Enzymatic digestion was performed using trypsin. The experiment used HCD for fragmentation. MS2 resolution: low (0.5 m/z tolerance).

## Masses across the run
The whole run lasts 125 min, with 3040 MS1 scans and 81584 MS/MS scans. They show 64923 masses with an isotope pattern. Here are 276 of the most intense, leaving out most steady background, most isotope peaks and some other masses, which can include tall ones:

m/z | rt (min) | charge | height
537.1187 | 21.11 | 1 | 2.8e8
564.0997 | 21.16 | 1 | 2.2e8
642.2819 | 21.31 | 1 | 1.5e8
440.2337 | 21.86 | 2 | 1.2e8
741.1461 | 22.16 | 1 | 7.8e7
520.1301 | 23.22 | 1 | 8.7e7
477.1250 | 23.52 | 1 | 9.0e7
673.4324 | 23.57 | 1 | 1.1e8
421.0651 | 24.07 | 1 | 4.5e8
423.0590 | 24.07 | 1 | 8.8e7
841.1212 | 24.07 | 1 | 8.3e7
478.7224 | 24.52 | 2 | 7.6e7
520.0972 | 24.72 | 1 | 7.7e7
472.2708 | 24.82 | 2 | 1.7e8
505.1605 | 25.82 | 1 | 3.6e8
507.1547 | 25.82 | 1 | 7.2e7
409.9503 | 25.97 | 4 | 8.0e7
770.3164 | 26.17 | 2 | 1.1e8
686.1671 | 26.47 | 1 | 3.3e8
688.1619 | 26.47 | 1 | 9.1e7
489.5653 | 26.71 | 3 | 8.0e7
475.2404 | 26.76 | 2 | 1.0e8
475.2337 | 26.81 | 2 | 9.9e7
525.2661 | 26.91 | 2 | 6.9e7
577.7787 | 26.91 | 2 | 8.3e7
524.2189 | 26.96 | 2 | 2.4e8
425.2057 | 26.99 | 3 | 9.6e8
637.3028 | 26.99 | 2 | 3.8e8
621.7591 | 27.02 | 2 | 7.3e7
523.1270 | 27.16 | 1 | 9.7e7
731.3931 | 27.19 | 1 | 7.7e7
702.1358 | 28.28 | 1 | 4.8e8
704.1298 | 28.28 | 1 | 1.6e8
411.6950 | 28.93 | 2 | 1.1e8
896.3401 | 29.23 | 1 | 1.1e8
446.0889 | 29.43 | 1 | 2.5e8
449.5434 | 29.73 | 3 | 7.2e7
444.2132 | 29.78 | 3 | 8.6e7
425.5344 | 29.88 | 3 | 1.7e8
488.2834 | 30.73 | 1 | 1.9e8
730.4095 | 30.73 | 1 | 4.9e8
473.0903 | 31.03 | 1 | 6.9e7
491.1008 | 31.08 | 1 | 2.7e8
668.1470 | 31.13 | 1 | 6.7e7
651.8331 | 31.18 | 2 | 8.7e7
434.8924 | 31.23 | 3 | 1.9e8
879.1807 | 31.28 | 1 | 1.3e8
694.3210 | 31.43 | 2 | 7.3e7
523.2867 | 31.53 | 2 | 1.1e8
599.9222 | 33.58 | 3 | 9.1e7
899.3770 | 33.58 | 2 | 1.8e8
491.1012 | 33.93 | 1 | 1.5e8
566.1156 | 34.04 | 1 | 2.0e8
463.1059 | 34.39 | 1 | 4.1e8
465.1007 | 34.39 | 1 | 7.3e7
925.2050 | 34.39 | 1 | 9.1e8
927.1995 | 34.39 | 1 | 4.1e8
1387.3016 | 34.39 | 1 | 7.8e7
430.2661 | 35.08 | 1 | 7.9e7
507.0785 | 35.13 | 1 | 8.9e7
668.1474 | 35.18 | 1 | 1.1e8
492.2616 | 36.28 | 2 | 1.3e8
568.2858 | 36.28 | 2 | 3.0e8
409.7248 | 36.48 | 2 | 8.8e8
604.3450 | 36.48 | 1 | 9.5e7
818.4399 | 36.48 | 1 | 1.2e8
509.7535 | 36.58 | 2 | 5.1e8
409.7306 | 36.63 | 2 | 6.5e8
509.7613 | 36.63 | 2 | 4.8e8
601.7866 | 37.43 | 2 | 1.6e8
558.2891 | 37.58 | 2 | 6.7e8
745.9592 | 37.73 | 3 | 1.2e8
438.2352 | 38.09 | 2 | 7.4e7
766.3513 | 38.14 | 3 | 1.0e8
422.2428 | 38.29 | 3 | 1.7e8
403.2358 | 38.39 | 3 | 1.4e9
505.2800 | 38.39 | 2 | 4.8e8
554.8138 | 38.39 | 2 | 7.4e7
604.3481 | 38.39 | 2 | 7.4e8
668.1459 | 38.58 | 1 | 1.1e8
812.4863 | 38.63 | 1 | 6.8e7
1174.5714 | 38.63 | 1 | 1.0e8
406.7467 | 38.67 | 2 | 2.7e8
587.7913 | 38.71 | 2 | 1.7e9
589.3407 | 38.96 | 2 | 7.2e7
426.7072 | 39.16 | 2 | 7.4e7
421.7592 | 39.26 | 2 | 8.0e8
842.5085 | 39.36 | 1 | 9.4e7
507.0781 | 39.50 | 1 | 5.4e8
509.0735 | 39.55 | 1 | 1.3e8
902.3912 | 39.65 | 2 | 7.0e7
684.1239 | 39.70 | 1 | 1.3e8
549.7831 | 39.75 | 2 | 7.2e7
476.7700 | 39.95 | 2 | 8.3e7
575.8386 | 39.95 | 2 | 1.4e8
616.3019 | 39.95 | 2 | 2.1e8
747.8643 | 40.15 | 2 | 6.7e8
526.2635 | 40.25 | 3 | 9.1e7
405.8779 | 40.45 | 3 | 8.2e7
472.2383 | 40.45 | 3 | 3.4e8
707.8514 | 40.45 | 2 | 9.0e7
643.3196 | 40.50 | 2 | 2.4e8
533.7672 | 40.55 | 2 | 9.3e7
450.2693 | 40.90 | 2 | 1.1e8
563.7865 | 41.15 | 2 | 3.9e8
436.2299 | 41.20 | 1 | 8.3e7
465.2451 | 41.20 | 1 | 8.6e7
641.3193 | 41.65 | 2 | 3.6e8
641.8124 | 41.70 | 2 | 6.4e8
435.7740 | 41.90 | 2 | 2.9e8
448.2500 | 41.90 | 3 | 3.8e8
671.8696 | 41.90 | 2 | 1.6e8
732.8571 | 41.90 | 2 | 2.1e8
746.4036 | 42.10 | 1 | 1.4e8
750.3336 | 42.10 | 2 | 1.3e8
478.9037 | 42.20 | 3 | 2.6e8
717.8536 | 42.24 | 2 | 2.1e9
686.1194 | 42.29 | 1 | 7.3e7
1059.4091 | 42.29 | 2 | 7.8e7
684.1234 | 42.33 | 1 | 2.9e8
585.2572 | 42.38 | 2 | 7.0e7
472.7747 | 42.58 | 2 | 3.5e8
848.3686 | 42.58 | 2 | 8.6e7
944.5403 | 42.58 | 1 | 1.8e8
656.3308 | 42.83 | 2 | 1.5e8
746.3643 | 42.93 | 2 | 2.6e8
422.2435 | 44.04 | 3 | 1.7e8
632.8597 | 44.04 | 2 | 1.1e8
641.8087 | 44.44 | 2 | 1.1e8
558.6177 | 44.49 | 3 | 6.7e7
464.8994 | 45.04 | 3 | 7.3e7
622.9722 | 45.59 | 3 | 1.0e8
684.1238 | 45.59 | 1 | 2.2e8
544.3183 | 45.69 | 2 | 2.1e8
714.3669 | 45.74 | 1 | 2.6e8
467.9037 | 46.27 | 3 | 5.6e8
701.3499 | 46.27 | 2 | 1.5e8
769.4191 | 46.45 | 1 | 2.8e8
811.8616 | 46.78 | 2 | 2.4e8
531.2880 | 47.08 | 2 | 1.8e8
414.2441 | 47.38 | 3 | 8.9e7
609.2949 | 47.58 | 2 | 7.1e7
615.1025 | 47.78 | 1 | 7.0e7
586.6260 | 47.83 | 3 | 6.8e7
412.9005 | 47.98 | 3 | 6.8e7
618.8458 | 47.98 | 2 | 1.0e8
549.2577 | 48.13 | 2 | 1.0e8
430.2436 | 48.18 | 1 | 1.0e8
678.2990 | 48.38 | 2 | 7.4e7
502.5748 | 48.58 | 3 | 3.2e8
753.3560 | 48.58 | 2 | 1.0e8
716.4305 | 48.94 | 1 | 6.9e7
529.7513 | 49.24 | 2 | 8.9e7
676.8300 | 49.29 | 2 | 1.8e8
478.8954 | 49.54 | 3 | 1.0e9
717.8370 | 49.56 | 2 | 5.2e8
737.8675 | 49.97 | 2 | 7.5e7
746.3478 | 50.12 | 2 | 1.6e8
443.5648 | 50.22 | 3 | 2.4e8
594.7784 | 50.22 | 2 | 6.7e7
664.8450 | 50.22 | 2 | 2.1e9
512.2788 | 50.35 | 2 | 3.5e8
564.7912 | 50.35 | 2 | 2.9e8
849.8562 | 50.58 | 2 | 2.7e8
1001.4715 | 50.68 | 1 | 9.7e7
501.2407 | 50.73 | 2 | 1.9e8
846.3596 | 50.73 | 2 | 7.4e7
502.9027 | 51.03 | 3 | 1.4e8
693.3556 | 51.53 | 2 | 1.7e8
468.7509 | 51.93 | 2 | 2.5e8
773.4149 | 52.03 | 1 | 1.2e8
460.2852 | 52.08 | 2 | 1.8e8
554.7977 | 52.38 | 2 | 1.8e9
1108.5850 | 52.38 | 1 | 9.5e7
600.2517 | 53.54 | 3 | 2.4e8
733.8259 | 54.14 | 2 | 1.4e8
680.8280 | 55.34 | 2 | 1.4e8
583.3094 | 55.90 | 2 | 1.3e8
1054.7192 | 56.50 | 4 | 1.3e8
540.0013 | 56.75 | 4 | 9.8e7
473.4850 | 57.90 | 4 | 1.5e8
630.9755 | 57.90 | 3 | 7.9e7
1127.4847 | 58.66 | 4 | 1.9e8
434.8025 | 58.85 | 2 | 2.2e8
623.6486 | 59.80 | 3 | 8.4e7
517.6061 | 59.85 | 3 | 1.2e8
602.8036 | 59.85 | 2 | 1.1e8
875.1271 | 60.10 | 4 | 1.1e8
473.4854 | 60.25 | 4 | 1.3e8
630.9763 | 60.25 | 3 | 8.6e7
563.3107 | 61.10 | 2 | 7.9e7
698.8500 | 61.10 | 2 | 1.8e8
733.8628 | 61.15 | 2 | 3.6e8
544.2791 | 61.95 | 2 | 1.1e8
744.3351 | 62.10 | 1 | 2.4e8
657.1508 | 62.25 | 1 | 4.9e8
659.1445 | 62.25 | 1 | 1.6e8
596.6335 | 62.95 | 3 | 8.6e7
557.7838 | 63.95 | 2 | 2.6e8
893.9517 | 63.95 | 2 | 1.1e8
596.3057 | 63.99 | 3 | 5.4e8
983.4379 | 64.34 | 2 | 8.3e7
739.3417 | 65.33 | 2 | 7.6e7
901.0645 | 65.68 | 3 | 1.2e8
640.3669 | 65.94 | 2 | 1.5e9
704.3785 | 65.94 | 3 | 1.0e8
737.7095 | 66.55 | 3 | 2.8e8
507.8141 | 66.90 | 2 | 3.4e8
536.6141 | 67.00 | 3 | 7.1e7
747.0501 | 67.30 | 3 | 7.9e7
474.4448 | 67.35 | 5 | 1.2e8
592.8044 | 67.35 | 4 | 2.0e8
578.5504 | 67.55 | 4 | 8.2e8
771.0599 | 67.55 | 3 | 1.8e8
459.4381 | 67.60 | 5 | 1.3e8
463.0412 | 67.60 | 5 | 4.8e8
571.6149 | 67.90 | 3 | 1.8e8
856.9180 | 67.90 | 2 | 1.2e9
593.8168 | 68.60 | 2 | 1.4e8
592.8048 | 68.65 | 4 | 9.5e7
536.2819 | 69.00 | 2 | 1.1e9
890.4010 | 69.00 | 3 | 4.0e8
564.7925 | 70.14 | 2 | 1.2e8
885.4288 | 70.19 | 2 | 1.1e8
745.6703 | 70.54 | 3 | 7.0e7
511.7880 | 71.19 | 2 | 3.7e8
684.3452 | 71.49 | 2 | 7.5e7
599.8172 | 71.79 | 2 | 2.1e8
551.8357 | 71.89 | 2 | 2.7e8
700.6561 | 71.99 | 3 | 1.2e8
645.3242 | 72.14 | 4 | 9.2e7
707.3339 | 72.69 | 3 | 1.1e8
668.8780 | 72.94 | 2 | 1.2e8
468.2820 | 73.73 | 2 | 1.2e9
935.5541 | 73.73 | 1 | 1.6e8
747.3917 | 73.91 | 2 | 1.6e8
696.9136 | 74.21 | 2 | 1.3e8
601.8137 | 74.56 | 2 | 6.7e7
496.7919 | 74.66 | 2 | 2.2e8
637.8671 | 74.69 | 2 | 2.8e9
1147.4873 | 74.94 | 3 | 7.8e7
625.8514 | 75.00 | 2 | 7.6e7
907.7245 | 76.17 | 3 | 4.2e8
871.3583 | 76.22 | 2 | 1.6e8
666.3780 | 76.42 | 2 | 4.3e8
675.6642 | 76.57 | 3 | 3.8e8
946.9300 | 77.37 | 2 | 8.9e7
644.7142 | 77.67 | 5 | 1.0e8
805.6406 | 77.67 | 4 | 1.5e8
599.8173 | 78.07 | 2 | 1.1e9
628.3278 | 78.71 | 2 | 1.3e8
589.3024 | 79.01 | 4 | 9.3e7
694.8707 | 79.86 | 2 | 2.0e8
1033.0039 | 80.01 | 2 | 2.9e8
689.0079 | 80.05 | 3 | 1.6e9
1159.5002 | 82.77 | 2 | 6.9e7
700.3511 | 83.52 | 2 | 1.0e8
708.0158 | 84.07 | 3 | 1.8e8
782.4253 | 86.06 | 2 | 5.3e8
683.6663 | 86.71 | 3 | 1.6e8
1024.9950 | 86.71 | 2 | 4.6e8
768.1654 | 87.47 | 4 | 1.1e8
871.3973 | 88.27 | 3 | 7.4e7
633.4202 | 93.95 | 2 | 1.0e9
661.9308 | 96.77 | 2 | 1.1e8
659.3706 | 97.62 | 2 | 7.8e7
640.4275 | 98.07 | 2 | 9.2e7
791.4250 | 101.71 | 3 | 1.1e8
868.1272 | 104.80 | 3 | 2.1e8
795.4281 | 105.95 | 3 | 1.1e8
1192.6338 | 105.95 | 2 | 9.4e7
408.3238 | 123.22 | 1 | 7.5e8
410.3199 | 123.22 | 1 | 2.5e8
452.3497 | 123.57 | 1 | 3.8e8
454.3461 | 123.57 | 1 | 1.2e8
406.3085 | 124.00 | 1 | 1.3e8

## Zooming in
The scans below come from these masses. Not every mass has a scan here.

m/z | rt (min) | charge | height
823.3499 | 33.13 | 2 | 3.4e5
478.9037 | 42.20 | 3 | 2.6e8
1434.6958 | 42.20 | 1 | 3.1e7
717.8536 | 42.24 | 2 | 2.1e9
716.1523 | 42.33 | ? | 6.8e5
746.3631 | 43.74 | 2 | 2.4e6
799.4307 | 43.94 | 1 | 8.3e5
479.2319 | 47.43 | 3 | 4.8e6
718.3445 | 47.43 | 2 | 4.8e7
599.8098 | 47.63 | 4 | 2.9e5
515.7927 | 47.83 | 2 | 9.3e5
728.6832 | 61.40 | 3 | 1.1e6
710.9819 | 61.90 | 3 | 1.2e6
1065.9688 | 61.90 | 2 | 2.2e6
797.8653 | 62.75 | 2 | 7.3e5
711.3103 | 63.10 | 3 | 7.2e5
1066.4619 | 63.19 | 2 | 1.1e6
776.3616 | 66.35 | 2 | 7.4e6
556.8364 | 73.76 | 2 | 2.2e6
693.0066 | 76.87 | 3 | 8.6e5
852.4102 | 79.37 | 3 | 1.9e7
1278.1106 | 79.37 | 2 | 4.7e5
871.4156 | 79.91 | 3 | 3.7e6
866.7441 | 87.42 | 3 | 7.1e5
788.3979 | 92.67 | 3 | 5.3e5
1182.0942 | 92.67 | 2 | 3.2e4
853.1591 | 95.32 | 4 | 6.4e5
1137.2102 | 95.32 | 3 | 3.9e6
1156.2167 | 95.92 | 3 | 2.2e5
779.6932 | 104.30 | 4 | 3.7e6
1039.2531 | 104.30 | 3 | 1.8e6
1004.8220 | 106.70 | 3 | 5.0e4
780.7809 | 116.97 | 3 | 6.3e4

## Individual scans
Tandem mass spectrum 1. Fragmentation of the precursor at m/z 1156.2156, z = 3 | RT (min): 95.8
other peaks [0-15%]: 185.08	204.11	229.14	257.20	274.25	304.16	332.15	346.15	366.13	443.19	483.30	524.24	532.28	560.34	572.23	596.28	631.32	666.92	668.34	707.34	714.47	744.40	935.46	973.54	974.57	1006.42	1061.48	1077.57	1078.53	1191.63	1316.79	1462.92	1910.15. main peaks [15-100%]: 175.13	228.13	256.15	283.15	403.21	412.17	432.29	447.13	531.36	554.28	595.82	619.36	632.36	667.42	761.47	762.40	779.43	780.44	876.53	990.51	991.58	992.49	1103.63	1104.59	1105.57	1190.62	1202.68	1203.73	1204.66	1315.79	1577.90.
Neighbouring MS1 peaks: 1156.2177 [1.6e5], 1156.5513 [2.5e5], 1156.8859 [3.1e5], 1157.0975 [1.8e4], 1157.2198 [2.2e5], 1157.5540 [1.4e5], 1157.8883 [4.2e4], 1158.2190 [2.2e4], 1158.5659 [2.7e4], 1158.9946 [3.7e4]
Plausible peptides:
1. (cam)-VVFTDC(cam)PGQEAALLTDDDFIVLNDETVQER - 50%
2. VVFTD(cam)C(cam)PGQEAALLTDDDFIVLNDETVQER - 20%
Matched peaks (top candidate):
y1+ 175.13
a2+ 228.13
b2+ 256.15
y2+ 304.16
b3+ 403.21
y3+ 432.29
y4+ 531.36
b10++ 595.82
b5+ 619.36
y5+ 632.36
b12++ 666.92
y6-NH3+ 744.40
y6+ 761.47
y6+ isotope 762.40
b6+ 779.43
y7+ or b7+ 876.53
y8-NH3+ 973.54
y8-NH3+ isotope 974.57
y8+ 990.51
y8+ isotope 991.58
b9+ 1061.48
y9+ 1103.63
y9+ isotope 1104.59
b10+ 1190.62
b10+ isotope 1191.63
y10+ 1202.68
y11+ 1315.79
y11+ isotope 1316.79
y12+ 1462.92
y13+ 1577.90

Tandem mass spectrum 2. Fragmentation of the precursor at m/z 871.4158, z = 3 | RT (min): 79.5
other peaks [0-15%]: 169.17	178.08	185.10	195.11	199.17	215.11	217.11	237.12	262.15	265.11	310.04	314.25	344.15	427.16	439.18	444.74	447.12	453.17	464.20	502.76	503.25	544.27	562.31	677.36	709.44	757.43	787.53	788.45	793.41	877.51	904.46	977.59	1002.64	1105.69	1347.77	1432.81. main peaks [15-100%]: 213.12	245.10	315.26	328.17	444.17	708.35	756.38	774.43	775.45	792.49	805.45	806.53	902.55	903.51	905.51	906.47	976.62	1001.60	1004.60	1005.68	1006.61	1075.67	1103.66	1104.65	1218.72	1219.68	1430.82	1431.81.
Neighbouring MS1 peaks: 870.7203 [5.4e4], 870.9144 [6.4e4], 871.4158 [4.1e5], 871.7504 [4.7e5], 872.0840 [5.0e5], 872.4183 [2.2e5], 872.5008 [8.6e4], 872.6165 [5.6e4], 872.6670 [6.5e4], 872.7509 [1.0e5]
Plausible peptides:
1. (cam)-RPC(cam)FSSLVVDETYVPPPFSDDK - 55%
Matched peaks:
y2+ 262.15
y4+ 464.20
b8++ 502.76
a5+ 677.36
y6+ 708.35
y6+ isotope 709.44
b6-H2O+ 774.43
y7-H2O+ 787.53
b6+ 792.49
b6+ isotope 793.41
y7+ 805.45
a7+ 877.51
y8+ 902.55
y8+ isotope 903.51
b7+ 905.51
b7+ isotope 906.47
a8+ 976.62
y9+ 1001.60
y9+ isotope 1002.64
b8+ 1004.60
b8+ isotope 1005.68
b9+ 1103.66
b9+ isotope 1104.65
b10+ 1218.72
b10+ isotope 1219.68
b11+ 1347.77

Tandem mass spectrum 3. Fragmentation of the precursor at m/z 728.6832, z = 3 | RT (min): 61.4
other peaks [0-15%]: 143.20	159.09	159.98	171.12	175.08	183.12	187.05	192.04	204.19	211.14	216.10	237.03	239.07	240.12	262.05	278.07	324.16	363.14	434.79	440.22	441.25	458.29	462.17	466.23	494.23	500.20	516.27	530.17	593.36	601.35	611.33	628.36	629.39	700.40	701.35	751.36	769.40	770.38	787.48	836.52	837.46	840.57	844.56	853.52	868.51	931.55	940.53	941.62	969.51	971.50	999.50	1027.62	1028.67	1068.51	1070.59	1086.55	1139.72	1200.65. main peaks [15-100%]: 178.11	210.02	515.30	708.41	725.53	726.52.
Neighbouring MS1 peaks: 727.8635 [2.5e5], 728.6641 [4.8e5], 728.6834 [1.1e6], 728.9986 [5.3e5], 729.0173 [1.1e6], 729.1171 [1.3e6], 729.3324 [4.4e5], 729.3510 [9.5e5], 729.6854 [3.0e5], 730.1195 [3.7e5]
Plausible peptides:
1. VASVHVDC(cam)MSASSQPLGPWR - 99%
Matched peaks:
a2+ 143.20
immonium W 159.09
b2+ 171.12
y1+ 175.08
b8++ 434.79
y3-H2O+ 440.22
y3+ 458.29
b5+ 494.23
b9++ 500.20
y4+ 515.30
b6+ or y11++ 593.36
y5-NH3+ 611.33
y5+ 628.36
b7+ 708.41
y6+ 725.53
y6+ isotope 726.52
y14-H2O++ 787.48
y7-NH3+ 836.52
y7-NH3+ isotope 837.46
y7+ 853.52
b8+ 868.51
y8+ 940.53
a9+ 971.50
b9+ 999.50
y9+ 1027.62
y9+ isotope 1028.67
b10-H2O+ 1068.51
b10+ 1086.55

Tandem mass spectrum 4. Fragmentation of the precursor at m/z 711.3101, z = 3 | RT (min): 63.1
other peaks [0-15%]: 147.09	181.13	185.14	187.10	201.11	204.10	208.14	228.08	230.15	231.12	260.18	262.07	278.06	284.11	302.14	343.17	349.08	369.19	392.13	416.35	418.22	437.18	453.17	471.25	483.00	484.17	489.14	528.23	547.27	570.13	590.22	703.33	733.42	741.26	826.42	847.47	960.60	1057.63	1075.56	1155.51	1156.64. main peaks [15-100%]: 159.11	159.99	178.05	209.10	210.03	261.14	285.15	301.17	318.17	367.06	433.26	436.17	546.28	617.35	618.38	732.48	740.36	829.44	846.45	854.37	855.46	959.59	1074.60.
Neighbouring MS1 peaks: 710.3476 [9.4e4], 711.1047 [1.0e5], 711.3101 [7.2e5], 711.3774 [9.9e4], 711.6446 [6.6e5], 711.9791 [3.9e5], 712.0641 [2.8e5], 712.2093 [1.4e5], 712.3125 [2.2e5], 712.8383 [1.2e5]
Plausible peptides:
1. QPGTSGN(deam)DNWDLNDALDGGGK - 65%
2. QPGTSGNDN(deam)WDLNDALDGGGK - 20%
3. QPGTSGNDNWDLN(deam)DALDGGGK - 5%
Matched peaks (top candidate):
y1+ 147.09
immonium W 159.11
y2-NH3+ 187.10
y2+ 204.10
b2-H2O+ 208.14
b2-NH3+ 209.10
y3+ 261.14
y4-NH3+ 301.17
y4+ 318.17
y5-NH3+ 416.35
y5+ 433.26
b5-H2O+ 453.17
b5+ 471.25
b6+ 528.23
y6+ 546.28
y7+ 617.35
y7+ isotope 618.38
y8+ 732.48
y8+ isotope 733.42
b8-H2O+ 740.36
b8-H2O+ isotope 741.26
y9-NH3+ 829.44
y9+ 846.45
y9+ isotope 847.47
b9-H2O+ 854.37
y10+ 959.59
y10+ isotope 960.60
y11+ 1074.60
y11+ isotope 1075.56
b11-H2O+ 1155.51

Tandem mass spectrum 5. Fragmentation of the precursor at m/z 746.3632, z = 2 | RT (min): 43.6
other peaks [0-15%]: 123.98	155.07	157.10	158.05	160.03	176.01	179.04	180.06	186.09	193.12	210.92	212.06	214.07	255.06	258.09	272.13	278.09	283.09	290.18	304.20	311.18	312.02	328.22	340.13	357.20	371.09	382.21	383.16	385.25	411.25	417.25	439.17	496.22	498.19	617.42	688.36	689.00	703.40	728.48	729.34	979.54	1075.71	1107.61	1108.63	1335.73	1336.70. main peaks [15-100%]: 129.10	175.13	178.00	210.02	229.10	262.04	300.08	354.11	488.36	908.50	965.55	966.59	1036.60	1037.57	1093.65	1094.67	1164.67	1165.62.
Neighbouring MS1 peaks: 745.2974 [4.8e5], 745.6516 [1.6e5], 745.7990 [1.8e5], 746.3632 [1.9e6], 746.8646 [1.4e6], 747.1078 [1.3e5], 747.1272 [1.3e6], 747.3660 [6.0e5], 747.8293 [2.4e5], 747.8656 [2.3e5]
Plausible peptides:
1. (cam)-VGGNAGAYGAEALER - 40%
Matched peaks:
a1+ 129.10
b1+ 157.10
y1+ 175.13
a2+ 186.09
b2+ 214.07
y2+ 304.20
a4+ 357.20
b4+ 385.25
y3+ 417.25
b5-NH3+ 439.17
y4+ 488.36
b6-NH3+ 496.22
y5+ 617.42
y6+ 688.36
y7-NH3+ 728.48
b8-H2O+ 729.34
y8+ 908.50
y9+ 979.54
y10+ 1036.60
y10+ isotope 1037.57
b12+ 1075.71
y11+ 1107.61
y14+ 1335.73
y14+ isotope 1336.70

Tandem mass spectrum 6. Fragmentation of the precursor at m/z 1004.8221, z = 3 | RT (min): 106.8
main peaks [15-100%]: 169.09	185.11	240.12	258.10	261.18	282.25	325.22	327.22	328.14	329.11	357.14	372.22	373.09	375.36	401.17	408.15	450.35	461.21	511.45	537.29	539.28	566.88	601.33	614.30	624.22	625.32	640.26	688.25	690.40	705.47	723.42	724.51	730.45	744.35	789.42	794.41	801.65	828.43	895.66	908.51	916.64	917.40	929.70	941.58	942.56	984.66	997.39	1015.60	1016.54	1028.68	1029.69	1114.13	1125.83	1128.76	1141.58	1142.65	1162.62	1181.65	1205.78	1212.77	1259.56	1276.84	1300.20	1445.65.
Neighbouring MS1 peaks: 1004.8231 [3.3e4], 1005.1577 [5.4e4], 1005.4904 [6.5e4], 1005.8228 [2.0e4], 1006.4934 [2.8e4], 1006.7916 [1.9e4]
Plausible peptides:
1. LLGGLM(ox)EADVNEEGVQEALSFAVSEFNK - 99%
Matched peaks:
y2+ 261.18
y3+ 408.15
y4+ 537.29
b6+ 601.33
y5+ 624.22
y5+ isotope 625.32
y6+ 723.42
b7+ 730.45
y7+ 794.41
b8+ 801.65
b9+ 916.64
y8+ 941.58
b10+ 1015.60
y9+ 1028.68
y10+ 1141.58
y10+ isotope 1142.65
y11+ 1212.77

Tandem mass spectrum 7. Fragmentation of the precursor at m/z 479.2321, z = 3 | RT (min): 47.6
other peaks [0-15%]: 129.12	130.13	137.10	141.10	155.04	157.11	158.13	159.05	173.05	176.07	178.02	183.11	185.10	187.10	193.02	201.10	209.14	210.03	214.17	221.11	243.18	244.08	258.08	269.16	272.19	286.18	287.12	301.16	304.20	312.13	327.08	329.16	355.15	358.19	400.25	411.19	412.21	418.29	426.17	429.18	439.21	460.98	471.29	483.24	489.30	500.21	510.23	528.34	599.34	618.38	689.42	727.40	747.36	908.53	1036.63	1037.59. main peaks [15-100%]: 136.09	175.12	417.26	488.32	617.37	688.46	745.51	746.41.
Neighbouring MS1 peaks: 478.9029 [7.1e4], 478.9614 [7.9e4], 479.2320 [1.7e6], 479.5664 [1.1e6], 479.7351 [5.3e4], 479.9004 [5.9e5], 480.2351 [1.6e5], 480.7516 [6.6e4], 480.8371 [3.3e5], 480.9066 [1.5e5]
Plausible peptides:
1. VGGN(deam)AGAYGAEALER - 95%
Matched peaks:
a2+ 129.12
immonium Y 136.09
b2+ 157.11
y1+ 175.12
y3++ 209.14
b3+ 214.17
y2-H2O+ 286.18
y2-NH3+ 287.12
a4+ 301.16
y2+ 304.20
b4-NH3+ 312.13
b4+ 329.16
b5+ 400.25
y3+ 417.26
y3+ isotope 418.29
b6-H2O+ 439.21
y4-NH3+ 471.29
y4+ 488.32
y4+ isotope 489.30
b7+ 528.34
y5-H2O+ 599.34
y5+ 617.37
y5+ isotope 618.38
y6+ 688.46
y6+ isotope 689.42
y7-H2O+ 727.40
y7+ 745.51
y7+ isotope 746.41
y8+ 908.53
y10+ 1036.63

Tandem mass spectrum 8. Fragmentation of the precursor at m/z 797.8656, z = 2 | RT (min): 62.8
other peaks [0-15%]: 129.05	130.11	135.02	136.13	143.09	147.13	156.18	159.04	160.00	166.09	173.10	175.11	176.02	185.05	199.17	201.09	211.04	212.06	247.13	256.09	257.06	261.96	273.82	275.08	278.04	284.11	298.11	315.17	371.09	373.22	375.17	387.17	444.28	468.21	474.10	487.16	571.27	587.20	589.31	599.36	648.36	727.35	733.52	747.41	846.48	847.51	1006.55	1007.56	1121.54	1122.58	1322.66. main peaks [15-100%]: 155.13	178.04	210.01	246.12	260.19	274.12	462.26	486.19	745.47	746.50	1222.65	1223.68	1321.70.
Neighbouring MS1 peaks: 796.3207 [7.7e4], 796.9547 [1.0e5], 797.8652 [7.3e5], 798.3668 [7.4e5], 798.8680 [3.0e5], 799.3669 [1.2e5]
Plausible peptides:
1. (carb)-VMVTDC(cam)TPWSDIK - 75%
Matched peaks:
y1-H2O+ 129.05
y1-NH3+ 130.11
b1+ 143.09
y1+ 147.13
immonium W 159.04
a2+ 246.12
b2-H2O+ 256.09
y2+ 260.19
b2+ 274.12
b3+ 373.22
y3+ 375.17
y4-H2O+ 444.28
y4+ 462.26
b5-H2O+ 571.27
b5+ 589.31
y5+ 648.36
y6+ 745.47
y6+ isotope 746.50
y7+ 846.48
y7+ isotope 847.51
y8+ 1006.55
y8+ isotope 1007.56
y9+ 1121.54
y9+ isotope 1122.58
y10+ 1222.65
y10+ isotope 1223.68
y11+ 1321.70
y11+ isotope 1322.66

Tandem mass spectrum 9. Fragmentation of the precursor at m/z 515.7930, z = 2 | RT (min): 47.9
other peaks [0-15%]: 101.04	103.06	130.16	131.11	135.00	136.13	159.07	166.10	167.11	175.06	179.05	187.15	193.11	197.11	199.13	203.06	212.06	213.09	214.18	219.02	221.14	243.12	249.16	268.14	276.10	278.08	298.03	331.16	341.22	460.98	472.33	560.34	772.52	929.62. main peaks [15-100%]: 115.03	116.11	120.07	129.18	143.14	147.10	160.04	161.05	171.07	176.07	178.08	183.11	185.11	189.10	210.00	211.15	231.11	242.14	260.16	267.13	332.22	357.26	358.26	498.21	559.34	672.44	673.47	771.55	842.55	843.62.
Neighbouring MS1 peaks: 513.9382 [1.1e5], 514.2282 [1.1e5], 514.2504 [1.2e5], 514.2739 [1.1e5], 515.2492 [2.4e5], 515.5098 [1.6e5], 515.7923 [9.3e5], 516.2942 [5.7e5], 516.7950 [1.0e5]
Plausible peptides:
1. TSAVLSDPLK - 99%
Matched peaks:
y1-H2O+ 129.18
y1+ 147.10
a2+ 161.05
b2-H2O+ 171.07
b2+ 189.10
b3-H2O+ or y2-H2O+ 242.14
b3+ or y2+ 260.16
a4+ 331.16
b4-H2O+ 341.22
y3+ 357.26
y3+ isotope 358.26
y4+ or b5+ 472.33
y5+ 559.34
y5+ isotope 560.34
y6+ 672.44
y6+ isotope 673.47
y7+ 771.55
y7+ isotope 772.52
y8+ 842.55
y8+ isotope 843.62
y9+ 929.62

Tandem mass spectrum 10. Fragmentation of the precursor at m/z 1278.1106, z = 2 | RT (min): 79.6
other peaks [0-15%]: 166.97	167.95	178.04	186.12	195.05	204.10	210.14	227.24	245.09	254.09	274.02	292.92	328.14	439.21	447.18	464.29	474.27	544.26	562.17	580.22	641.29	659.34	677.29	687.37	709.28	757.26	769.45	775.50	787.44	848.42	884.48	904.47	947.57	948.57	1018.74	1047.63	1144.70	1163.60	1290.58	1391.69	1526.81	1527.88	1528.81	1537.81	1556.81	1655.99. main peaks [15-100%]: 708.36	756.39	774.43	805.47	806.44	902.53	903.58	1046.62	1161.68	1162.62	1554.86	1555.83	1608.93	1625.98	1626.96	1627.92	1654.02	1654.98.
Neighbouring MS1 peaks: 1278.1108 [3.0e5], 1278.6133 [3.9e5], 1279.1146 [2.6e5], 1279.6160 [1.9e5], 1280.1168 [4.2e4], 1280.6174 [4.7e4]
Plausible peptides:
1. RPC(cam)FSSLVVDETYVPPPFSDDK - 99%
Matched peaks:
y4-NH3+ 447.18
y4+ 464.29
b4-NH3+ 544.26
y6+ 708.36
y6+ isotope 709.28
y7-H2O+ 787.44
y7+ 805.47
y7+ isotope 806.44
b7+ 848.42
y8-H2O+ 884.48
y8+ 902.53
y8+ isotope 903.58
b8+ 947.57
b8+ isotope 948.57
a9+ 1018.74
b9+ 1046.62
b9+ isotope 1047.63
b10-NH3+ 1144.70
b10+ 1161.68
b10+ isotope 1162.62
b11+ 1290.58
b12+ 1391.69
a13+ 1526.81
b13-NH3+ 1537.81
b13+ 1554.86
b13+ isotope 1555.83
y14+ 1608.93
b14+ 1654.02
b14+ isotope 1654.98

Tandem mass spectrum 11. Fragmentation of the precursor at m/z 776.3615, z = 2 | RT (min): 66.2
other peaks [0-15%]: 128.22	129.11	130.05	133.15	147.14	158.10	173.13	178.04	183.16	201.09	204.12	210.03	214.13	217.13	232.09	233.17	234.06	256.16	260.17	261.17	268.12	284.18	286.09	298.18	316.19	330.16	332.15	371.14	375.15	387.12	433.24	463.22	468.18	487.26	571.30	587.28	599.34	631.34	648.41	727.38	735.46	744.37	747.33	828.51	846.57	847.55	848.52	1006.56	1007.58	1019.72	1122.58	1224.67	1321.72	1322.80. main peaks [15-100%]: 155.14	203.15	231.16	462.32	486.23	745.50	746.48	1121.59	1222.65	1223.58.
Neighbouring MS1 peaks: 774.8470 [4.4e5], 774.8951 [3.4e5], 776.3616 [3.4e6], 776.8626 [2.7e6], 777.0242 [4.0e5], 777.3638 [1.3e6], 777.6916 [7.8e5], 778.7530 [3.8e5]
Plausible peptides:
1. VMVTDC(cam)TPWSDIK - 99%
Matched peaks:
y1-H2O+ 129.11
y1+ 147.14
a2+ 203.15
b2-NH3+ 214.13
b2+ 231.16
y2+ 260.17
b3+ 330.16
y4+ 462.32
y4+ isotope 463.22
y5-NH3+ 631.34
y5+ 648.41
y6+ 745.50
y6+ isotope 746.48
y7-H2O+ 828.51
y7+ 846.57
y7+ isotope 847.55
y8+ 1006.56
y8+ isotope 1007.58
y9+ 1121.59
y9+ isotope 1122.58
y10+ 1222.65
y10+ isotope 1223.58
y11+ 1321.72
y11+ isotope 1322.80

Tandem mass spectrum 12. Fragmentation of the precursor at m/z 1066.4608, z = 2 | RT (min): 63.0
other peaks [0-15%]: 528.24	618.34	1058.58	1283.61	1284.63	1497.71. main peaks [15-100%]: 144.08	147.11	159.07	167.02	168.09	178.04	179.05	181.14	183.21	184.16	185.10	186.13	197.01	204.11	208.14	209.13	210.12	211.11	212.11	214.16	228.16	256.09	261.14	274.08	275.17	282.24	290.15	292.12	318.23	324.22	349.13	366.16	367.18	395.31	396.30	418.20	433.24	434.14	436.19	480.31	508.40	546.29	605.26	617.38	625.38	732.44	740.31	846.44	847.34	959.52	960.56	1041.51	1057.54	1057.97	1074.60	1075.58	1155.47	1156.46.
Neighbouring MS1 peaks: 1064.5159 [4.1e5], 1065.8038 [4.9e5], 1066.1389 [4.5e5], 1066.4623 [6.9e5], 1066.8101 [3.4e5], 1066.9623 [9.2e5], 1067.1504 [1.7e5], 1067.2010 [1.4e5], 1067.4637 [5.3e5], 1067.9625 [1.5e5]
Plausible peptides:
1. QPGTSGN(deam)DNWDLNDALDGGGK - 45%
2. QPGTSGNDN(deam)WDLNDALDGGGK - 45%
Matched peaks (top candidate):
y1+ 147.11
immonium W 159.07
y2-H2O+ 186.13
y2+ 204.11
b2-H2O+ 208.14
y3+ 261.14
y4+ 318.23
b4-H2O+ 366.16
b4-NH3+ 367.18
y5+ 433.24
y5+ isotope 434.14
y10++ 480.31
b6+ 528.24
y6+ 546.29
y7+ 617.38
y7+ isotope 618.34
b7-H2O+ 625.38
y8+ 732.44
b8-H2O+ 740.31
y9+ 846.44
y9+ isotope 847.34
y10+ 959.52
y10+ isotope 960.56
b10-NH3+ 1041.51
y11+ 1074.60
y11+ isotope 1075.58
b11-H2O+ 1155.47
b14-H2O+ 1497.71

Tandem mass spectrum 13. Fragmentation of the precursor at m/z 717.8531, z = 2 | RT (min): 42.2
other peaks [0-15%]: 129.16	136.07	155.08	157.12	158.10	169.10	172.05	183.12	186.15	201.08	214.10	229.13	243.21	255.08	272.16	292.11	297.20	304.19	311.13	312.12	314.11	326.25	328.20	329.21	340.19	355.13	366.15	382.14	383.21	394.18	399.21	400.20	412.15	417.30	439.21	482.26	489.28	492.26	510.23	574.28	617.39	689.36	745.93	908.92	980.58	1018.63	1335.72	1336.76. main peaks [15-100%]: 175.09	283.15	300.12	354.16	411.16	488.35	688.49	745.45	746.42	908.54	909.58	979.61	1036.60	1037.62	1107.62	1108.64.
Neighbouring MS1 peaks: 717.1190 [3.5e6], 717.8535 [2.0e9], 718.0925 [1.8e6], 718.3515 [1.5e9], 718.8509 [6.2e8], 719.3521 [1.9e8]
Compared with scan 7, this peptide measures about 0.98 Da lighter. The peaks in common include that scan's y2+, y3+, y4+, y5+, y6+, y7+, y8+ and y10+.
Plausible peptides:
1. VGGNAGAYGAEALER - 99%
Matched peaks:
a2+ 129.16
immonium Y 136.07
b2+ 157.12
y1+ 175.09
a3+ 186.15
b3+ 214.10
a4+ 300.12
y2+ 304.19
b4-NH3+ 311.13
b4+ 328.20
b5-NH3+ 382.14
y3+ 417.30
b6-NH3+ 439.21
y4+ 488.35
y4+ isotope 489.28
y5+ 617.39
y6+ 688.49
y6+ isotope 689.36
y7+ 745.45
y8+ 908.54
y9+ 979.61
y9+ isotope 980.58
y10+ 1036.60
y10+ isotope 1037.62
y11+ 1107.62
y11+ isotope 1108.64
y14+ 1335.72
y14+ isotope 1336.76

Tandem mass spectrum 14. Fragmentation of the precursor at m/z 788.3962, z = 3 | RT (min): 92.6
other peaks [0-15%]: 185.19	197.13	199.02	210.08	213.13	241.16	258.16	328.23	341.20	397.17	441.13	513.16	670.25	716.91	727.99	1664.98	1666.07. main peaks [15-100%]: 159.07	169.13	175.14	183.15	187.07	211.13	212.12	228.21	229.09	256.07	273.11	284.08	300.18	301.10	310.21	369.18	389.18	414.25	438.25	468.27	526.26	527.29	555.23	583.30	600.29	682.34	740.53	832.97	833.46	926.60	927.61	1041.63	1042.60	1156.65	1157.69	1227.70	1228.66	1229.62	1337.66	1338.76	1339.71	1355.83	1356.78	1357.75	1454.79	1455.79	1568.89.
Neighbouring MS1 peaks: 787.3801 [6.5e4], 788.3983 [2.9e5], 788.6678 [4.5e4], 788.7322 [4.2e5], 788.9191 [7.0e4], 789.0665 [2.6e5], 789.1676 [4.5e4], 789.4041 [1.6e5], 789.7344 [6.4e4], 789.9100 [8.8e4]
Plausible peptides:
1. GELNWVPLVQADDWTLHVDR - 99%
Matched peaks:
immonium W 159.07
b2-H2O+ 169.13
y1+ 175.14
b2+ 187.07
b3+ 300.18
y3+ 389.18
b4+ 414.25
y4+ 526.26
b5+ 600.29
b6-NH3+ 682.34
y12++ 727.99
y6+ 740.53
y14++ 832.97
y7+ 926.60
y7+ isotope 927.61
y8+ 1041.63
y8+ isotope 1042.60
y9+ 1156.65
y9+ isotope 1157.69
y10+ 1227.70
y10+ isotope 1228.66
y11+ 1355.83
y11+ isotope 1356.78
y12+ 1454.79
y12+ isotope 1455.79
y14+ 1664.98
y14+ isotope 1666.07

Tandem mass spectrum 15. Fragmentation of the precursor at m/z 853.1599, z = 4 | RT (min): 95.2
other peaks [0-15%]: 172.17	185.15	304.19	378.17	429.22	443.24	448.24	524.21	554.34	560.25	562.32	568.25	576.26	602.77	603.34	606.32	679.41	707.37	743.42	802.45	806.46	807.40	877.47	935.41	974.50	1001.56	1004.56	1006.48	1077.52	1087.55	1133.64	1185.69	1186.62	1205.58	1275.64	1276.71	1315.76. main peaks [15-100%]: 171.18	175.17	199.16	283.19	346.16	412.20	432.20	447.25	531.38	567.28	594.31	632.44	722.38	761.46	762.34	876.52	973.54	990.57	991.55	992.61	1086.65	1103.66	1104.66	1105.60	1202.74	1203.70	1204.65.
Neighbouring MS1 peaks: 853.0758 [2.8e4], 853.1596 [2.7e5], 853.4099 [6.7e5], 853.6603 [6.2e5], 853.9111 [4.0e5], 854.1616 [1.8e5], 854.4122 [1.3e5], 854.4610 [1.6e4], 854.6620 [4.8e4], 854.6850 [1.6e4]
Plausible peptides:
1. VVFTDC(cam)PGQEAALLTDDDFIVLNDETVQER - 99%
Matched peaks:
a2+ 171.18
y1+ 175.17
b2+ 199.16
y2+ 304.19
b3+ 346.16
y3+ 432.20
b4+ 447.25
b4+ isotope 448.24
y4+ 531.38
b5+ 562.32
y5+ 632.44
b6+ 722.38
y6-H2O+ 743.42
y6+ 761.46
y6+ isotope 762.34
y7+ or b8+ 876.52
y8-NH3+ 973.54
y8+ 990.57
y8+ isotope 991.55
b9+ 1004.56
y9+ 1103.66
b10+ 1133.64
y10-NH3+ 1185.69
y10+ 1202.74
b12+ 1275.64
b12+ isotope 1276.71
y11+ 1315.76

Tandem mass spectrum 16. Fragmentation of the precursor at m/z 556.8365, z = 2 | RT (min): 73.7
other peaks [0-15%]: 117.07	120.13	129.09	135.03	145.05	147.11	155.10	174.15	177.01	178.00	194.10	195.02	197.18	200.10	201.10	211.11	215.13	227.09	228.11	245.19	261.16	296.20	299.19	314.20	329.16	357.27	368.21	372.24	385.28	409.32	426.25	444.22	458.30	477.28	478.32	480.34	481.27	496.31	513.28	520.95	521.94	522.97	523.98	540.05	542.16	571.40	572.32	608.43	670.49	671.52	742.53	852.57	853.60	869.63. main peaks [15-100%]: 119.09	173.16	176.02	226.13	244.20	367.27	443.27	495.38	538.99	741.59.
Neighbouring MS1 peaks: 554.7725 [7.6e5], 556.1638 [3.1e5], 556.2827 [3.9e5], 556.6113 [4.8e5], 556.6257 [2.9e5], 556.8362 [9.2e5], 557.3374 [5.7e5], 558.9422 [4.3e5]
Plausible peptides:
1. (carb)-TVQAVLTIPK - 90%
Matched peaks:
a1+ 117.07
y1-H2O+ 129.09
b1+ 145.05
y1+ 147.11
b2-H2O+ or y2-H2O+ 226.13
y2+ or b2+ 244.20
y3+ 357.27
b3+ 372.24
b4-NH3+ 426.25
b4+ 443.27
b4+ isotope 444.22
y4+ 458.30
y5+ 571.40
y5+ isotope 572.32
y6+ 670.49
y6+ isotope 671.52
y7+ 741.59
y7+ isotope 742.53
b8-NH3+ or y8-NH3+ 852.57
y8+ 869.63

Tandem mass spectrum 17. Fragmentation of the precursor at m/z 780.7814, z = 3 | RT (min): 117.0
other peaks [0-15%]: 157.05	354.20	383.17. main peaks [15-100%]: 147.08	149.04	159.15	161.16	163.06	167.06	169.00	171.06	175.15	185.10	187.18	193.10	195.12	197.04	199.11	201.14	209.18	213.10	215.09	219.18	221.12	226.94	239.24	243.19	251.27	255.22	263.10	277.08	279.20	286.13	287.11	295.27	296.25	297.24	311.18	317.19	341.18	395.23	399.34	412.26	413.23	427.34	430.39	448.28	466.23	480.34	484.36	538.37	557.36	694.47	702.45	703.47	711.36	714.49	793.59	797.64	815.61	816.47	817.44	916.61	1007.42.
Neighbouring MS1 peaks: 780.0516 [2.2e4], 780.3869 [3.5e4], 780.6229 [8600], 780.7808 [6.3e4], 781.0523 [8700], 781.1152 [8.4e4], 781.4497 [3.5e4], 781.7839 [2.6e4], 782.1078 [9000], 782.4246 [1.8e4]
Plausible peptides:
1. DVALVLTVLLEEETLGTNLGLK - 90%
Matched peaks:
y1+ 147.08
y3++ 159.15
a2+ 187.18
b2-H2O+ 197.04
b2+ 215.09
y2-NH3+ 243.19
b3+ 286.13
y3+ 317.19
b4+ 399.34
y4-H2O+ 412.26
y4-NH3+ 413.23
y4+ 430.39
y7+ 702.45
y7+ isotope 703.47
y8+ 815.61
y8+ isotope 816.47
y9+ 916.61

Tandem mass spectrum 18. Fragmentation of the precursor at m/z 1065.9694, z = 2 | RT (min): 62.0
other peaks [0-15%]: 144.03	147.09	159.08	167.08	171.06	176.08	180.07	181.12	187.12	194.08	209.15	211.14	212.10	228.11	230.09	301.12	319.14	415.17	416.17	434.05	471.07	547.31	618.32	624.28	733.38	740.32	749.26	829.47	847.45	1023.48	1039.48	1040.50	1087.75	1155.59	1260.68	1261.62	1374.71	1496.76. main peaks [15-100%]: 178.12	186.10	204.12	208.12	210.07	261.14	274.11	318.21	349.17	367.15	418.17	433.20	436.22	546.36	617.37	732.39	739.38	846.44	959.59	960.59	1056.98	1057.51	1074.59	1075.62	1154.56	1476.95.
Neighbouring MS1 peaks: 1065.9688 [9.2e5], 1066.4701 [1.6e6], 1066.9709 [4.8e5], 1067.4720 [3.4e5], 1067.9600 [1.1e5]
Plausible peptides:
1. QPGTSGNDNWDLNDALDGGGK - 99%
Matched peaks:
y1+ 147.09
immonium W 159.08
y2-H2O+ 186.10
y2+ 204.12
b2-H2O+ 208.12
y3+ 261.14
y4-NH3+ 301.12
y4+ 318.21
b4-NH3+ 367.15
y5-NH3+ 416.17
y5+ 433.20
y5+ isotope 434.05
y6+ 546.36
y6+ isotope 547.31
y7+ 617.37
y7+ isotope 618.32
b7-H2O+ 624.28
y8+ 732.39
y8+ isotope 733.38
b8-H2O+ 739.38
y9-NH3+ 829.47
y9+ 846.44
y9+ isotope 847.45
y10+ 959.59
y10+ isotope 960.59
b10-H2O+ 1039.48
prec-H2O++ 1056.98
y11+ 1074.59
y11+ isotope 1075.62
b11-H2O+ 1154.56
b11-H2O+ isotope 1155.59
y12+ 1260.68
y12+ isotope 1261.62
y13+ 1374.71

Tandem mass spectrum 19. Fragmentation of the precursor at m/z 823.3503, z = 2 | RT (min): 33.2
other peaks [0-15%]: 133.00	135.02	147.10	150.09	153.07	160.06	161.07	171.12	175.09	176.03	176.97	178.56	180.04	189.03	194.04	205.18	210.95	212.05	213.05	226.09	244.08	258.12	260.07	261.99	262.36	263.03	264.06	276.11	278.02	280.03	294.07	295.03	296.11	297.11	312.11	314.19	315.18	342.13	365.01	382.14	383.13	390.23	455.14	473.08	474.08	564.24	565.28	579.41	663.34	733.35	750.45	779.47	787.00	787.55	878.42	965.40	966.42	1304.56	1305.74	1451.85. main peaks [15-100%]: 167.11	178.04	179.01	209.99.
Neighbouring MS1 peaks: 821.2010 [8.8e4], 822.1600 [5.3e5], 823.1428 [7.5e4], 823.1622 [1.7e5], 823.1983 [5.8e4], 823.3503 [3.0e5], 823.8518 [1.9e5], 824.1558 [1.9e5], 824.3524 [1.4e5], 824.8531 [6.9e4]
Plausible peptides:
1. (cam)-HFGC(cam)SSYSVSSNEK - 25%
2. H(cam)FGC(cam)SSYSVSSNEK - 15%
Matched peaks (top candidate):
y1+ 147.10
a1+ 167.11
y2-H2O+ 258.12
y2+ 276.11
a2+ 314.19
b2+ 342.13
y3+ 390.23
y5+ 564.24
y5+ isotope 565.28
y6+ 663.34
b7-H2O+ 878.42
b8-H2O+ 965.40
b8-H2O+ isotope 966.42
y12+ 1304.56
y12+ isotope 1305.74

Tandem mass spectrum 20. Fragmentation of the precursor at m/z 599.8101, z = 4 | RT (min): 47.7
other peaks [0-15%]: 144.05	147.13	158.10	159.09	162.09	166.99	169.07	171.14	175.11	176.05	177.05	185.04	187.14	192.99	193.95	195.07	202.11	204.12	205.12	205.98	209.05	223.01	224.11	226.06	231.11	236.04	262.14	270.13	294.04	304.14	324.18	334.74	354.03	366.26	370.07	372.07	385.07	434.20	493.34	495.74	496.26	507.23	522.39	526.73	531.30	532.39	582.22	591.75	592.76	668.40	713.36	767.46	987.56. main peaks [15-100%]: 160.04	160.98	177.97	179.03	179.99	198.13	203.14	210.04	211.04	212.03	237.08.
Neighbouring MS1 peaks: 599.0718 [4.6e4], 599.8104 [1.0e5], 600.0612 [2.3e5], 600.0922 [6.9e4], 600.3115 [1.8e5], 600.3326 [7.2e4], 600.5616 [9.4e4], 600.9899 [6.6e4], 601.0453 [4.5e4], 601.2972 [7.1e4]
Plausible peptides:
1. MVSVHVEHPQEASVVVHQVER - 99%
Matched peaks:
y1-NH3+ 158.10
y1+ 175.11
y3++ 202.11
a2+ 203.14
b2+ 231.11
y2+ 304.14
y5++ 334.74
y4+ 531.30
y15+++ 582.22
y5+ 668.40
y6+ 767.46

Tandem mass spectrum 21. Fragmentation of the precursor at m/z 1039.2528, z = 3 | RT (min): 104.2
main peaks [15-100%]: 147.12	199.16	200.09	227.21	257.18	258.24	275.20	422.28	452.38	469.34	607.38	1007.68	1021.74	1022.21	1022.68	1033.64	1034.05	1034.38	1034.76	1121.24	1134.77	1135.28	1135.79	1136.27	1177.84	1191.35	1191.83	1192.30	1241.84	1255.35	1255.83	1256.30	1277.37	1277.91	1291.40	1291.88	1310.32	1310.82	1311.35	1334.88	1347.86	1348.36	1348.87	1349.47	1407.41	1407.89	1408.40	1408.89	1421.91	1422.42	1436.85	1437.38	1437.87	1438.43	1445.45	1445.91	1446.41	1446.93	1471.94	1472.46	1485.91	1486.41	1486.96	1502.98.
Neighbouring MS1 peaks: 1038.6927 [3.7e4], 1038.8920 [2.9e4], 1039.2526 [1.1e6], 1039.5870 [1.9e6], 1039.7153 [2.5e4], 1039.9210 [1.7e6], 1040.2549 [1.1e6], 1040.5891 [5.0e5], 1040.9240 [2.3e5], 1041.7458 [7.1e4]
Plausible peptides:
1. LLGNVLVVVLARRFGGEFTPELQANFQK - 90%
Matched peaks:
y1+ 147.12
a2+ 199.16
b2+ 227.21
y2-H2O+ 257.18
y2+ 275.20
y3+ 422.28
a5+ 469.34
y5+ 607.38
b19++ 1021.74
prec-H2O+++ 1033.64
b21++ 1134.77
b22++ 1191.35
b23++ 1255.35
y23++ 1310.32
b25++ 1347.86
y26++ 1445.45

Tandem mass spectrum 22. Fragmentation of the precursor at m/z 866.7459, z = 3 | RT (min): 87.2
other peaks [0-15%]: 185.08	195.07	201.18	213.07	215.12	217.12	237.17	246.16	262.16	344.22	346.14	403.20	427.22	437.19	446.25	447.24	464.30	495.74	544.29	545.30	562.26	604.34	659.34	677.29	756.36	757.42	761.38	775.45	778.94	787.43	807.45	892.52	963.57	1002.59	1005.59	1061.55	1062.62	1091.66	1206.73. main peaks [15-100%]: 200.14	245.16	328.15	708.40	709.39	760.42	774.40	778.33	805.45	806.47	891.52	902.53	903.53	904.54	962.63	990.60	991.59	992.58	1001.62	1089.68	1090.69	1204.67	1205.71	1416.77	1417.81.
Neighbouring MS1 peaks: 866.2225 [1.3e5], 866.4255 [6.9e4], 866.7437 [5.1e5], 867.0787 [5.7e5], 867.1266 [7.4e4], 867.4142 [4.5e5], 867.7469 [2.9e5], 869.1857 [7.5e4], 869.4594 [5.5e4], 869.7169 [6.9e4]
Against scan 10, the neutral mass is about 43.01 Da heavier. The peaks in common include scan 10's y4+, y6+, y7+ and y8+. Moved by the same mass: scan 10's b7+ to 891.52, b8+ to 990.60, b9+ to 1089.68, b10+ to 1204.67.
Plausible peptides:
1. (carb)-RPC(cam)FSSLVVDETYVPPPFSDDK - 85%
Matched peaks:
b1+ 200.14
y2-NH3+ 245.16
y2+ 262.16
b5++ 346.14
y4-H2O+ or b7++ 446.25
y4+ 464.30
b8++ 495.74
b4+ 604.34
y6+ 708.40
y6+ isotope 709.39
b6-H2O+ 760.42
b6+ 778.33
y7-H2O+ 787.43
y7+ 805.45
y7+ isotope 806.47
b7+ 891.52
b7+ isotope 892.52
y8+ 902.53
y8+ isotope 903.53
a8+ 962.63
b8+ 990.60
b8+ isotope 991.59
y9+ 1001.62
y9+ isotope 1002.59
b9+ 1089.68
b9+ isotope 1090.69
b10+ 1204.67
b10+ isotope 1205.71
b12-H2O+ 1416.77
b12-H2O+ isotope 1417.81

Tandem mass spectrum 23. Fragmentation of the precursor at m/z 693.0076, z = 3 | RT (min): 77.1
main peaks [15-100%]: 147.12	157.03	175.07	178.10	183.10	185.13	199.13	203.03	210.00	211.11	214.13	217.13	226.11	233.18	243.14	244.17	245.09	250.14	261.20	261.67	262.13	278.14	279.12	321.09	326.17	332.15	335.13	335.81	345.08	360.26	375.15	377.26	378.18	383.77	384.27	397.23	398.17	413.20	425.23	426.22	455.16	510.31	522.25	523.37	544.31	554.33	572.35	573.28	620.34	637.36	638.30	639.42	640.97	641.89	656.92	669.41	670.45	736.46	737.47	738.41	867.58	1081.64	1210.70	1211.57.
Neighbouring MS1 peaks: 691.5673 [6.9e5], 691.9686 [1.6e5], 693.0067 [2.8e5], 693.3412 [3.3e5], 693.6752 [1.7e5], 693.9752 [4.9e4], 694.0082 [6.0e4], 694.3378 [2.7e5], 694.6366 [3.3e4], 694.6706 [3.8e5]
Plausible peptides:
1. SSLHFPPLSDEMVNYVNK - 99%
Matched peaks:
y1+ 147.12
b2-H2O+ 157.03
b2+ 175.07
y2-H2O+ 243.14
y2+ 261.20
b6++ 335.13
y3+ 360.26
b7++ 383.77
a4+ 397.23
b4+ 425.23
y4+ 523.37
b5-H2O+ 554.33
b5+ 572.35
b5+ isotope 573.28
y5-NH3+ 620.34
y5+ 637.36
y5+ isotope 638.30
b6+ 669.41
b6+ isotope 670.45
y6+ 736.46
y6+ isotope 737.47
y7+ 867.58
b10+ 1081.64
b11+ 1210.70
b11+ isotope 1211.57

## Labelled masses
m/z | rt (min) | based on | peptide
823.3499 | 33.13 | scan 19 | (cam)-HFGC(cam)SSYSVSSNEK (only a guess)
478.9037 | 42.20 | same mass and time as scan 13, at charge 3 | VGGNAGAYGAEALER
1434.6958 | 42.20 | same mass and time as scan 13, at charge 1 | VGGNAGAYGAEALER
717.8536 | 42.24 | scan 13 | VGGNAGAYGAEALER
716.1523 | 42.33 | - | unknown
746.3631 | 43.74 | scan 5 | (cam)-VGGNAGAYGAEALER (only a guess)
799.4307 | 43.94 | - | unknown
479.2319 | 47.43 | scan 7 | VGGN(deam)AGAYGAEALER
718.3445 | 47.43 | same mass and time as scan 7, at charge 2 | VGGN(deam)AGAYGAEALER
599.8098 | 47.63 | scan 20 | MVSVHVEHPQEASVVVHQVER
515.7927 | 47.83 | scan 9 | TSAVLSDPLK
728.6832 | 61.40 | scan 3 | VASVHVDC(cam)MSASSQPLGPWR
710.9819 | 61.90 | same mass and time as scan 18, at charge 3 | QPGTSGNDNWDLNDALDGGGK
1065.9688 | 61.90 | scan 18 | QPGTSGNDNWDLNDALDGGGK
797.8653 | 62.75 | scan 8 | (carb)-VMVTDC(cam)TPWSDIK (uncertain)
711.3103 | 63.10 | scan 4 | QPGTSGN(deam)DNWDLNDALDGGGK (site uncertain)
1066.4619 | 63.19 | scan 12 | QPGTSGN(deam)DNWDLNDALDGGGK (site uncertain)
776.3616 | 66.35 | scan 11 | VMVTDC(cam)TPWSDIK
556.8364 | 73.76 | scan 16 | (carb)-TVQAVLTIPK
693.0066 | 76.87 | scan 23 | SSLHFPPLSDEMVNYVNK
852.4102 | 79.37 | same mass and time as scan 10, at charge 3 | RPC(cam)FSSLVVDETYVPPPFSDDK
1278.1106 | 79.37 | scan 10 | RPC(cam)FSSLVVDETYVPPPFSDDK
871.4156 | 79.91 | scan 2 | (cam)-RPC(cam)FSSLVVDETYVPPPFSDDK (uncertain)
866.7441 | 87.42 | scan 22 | (carb)-RPC(cam)FSSLVVDETYVPPPFSDDK
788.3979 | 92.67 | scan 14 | GELNWVPLVQADDWTLHVDR
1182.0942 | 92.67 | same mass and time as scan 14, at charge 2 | GELNWVPLVQADDWTLHVDR
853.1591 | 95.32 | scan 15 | VVFTDC(cam)PGQEAALLTDDDFIVLNDETVQER
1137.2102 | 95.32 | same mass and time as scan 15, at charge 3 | VVFTDC(cam)PGQEAALLTDDDFIVLNDETVQER
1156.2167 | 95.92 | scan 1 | (cam)-VVFTDC(cam)PGQEAALLTDDDFIVLNDETVQER (uncertain)
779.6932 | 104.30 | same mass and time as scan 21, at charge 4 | LLGNVLVVVLARRFGGEFTPELQANFQK
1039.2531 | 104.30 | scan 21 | LLGNVLVVVLARRFGGEFTPELQANFQK
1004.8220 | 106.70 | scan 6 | LLGGLM(ox)EADVNEEGVQEALSFAVSEFNK
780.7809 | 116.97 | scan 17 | DVALVLTVLLEEETLGTNLGLK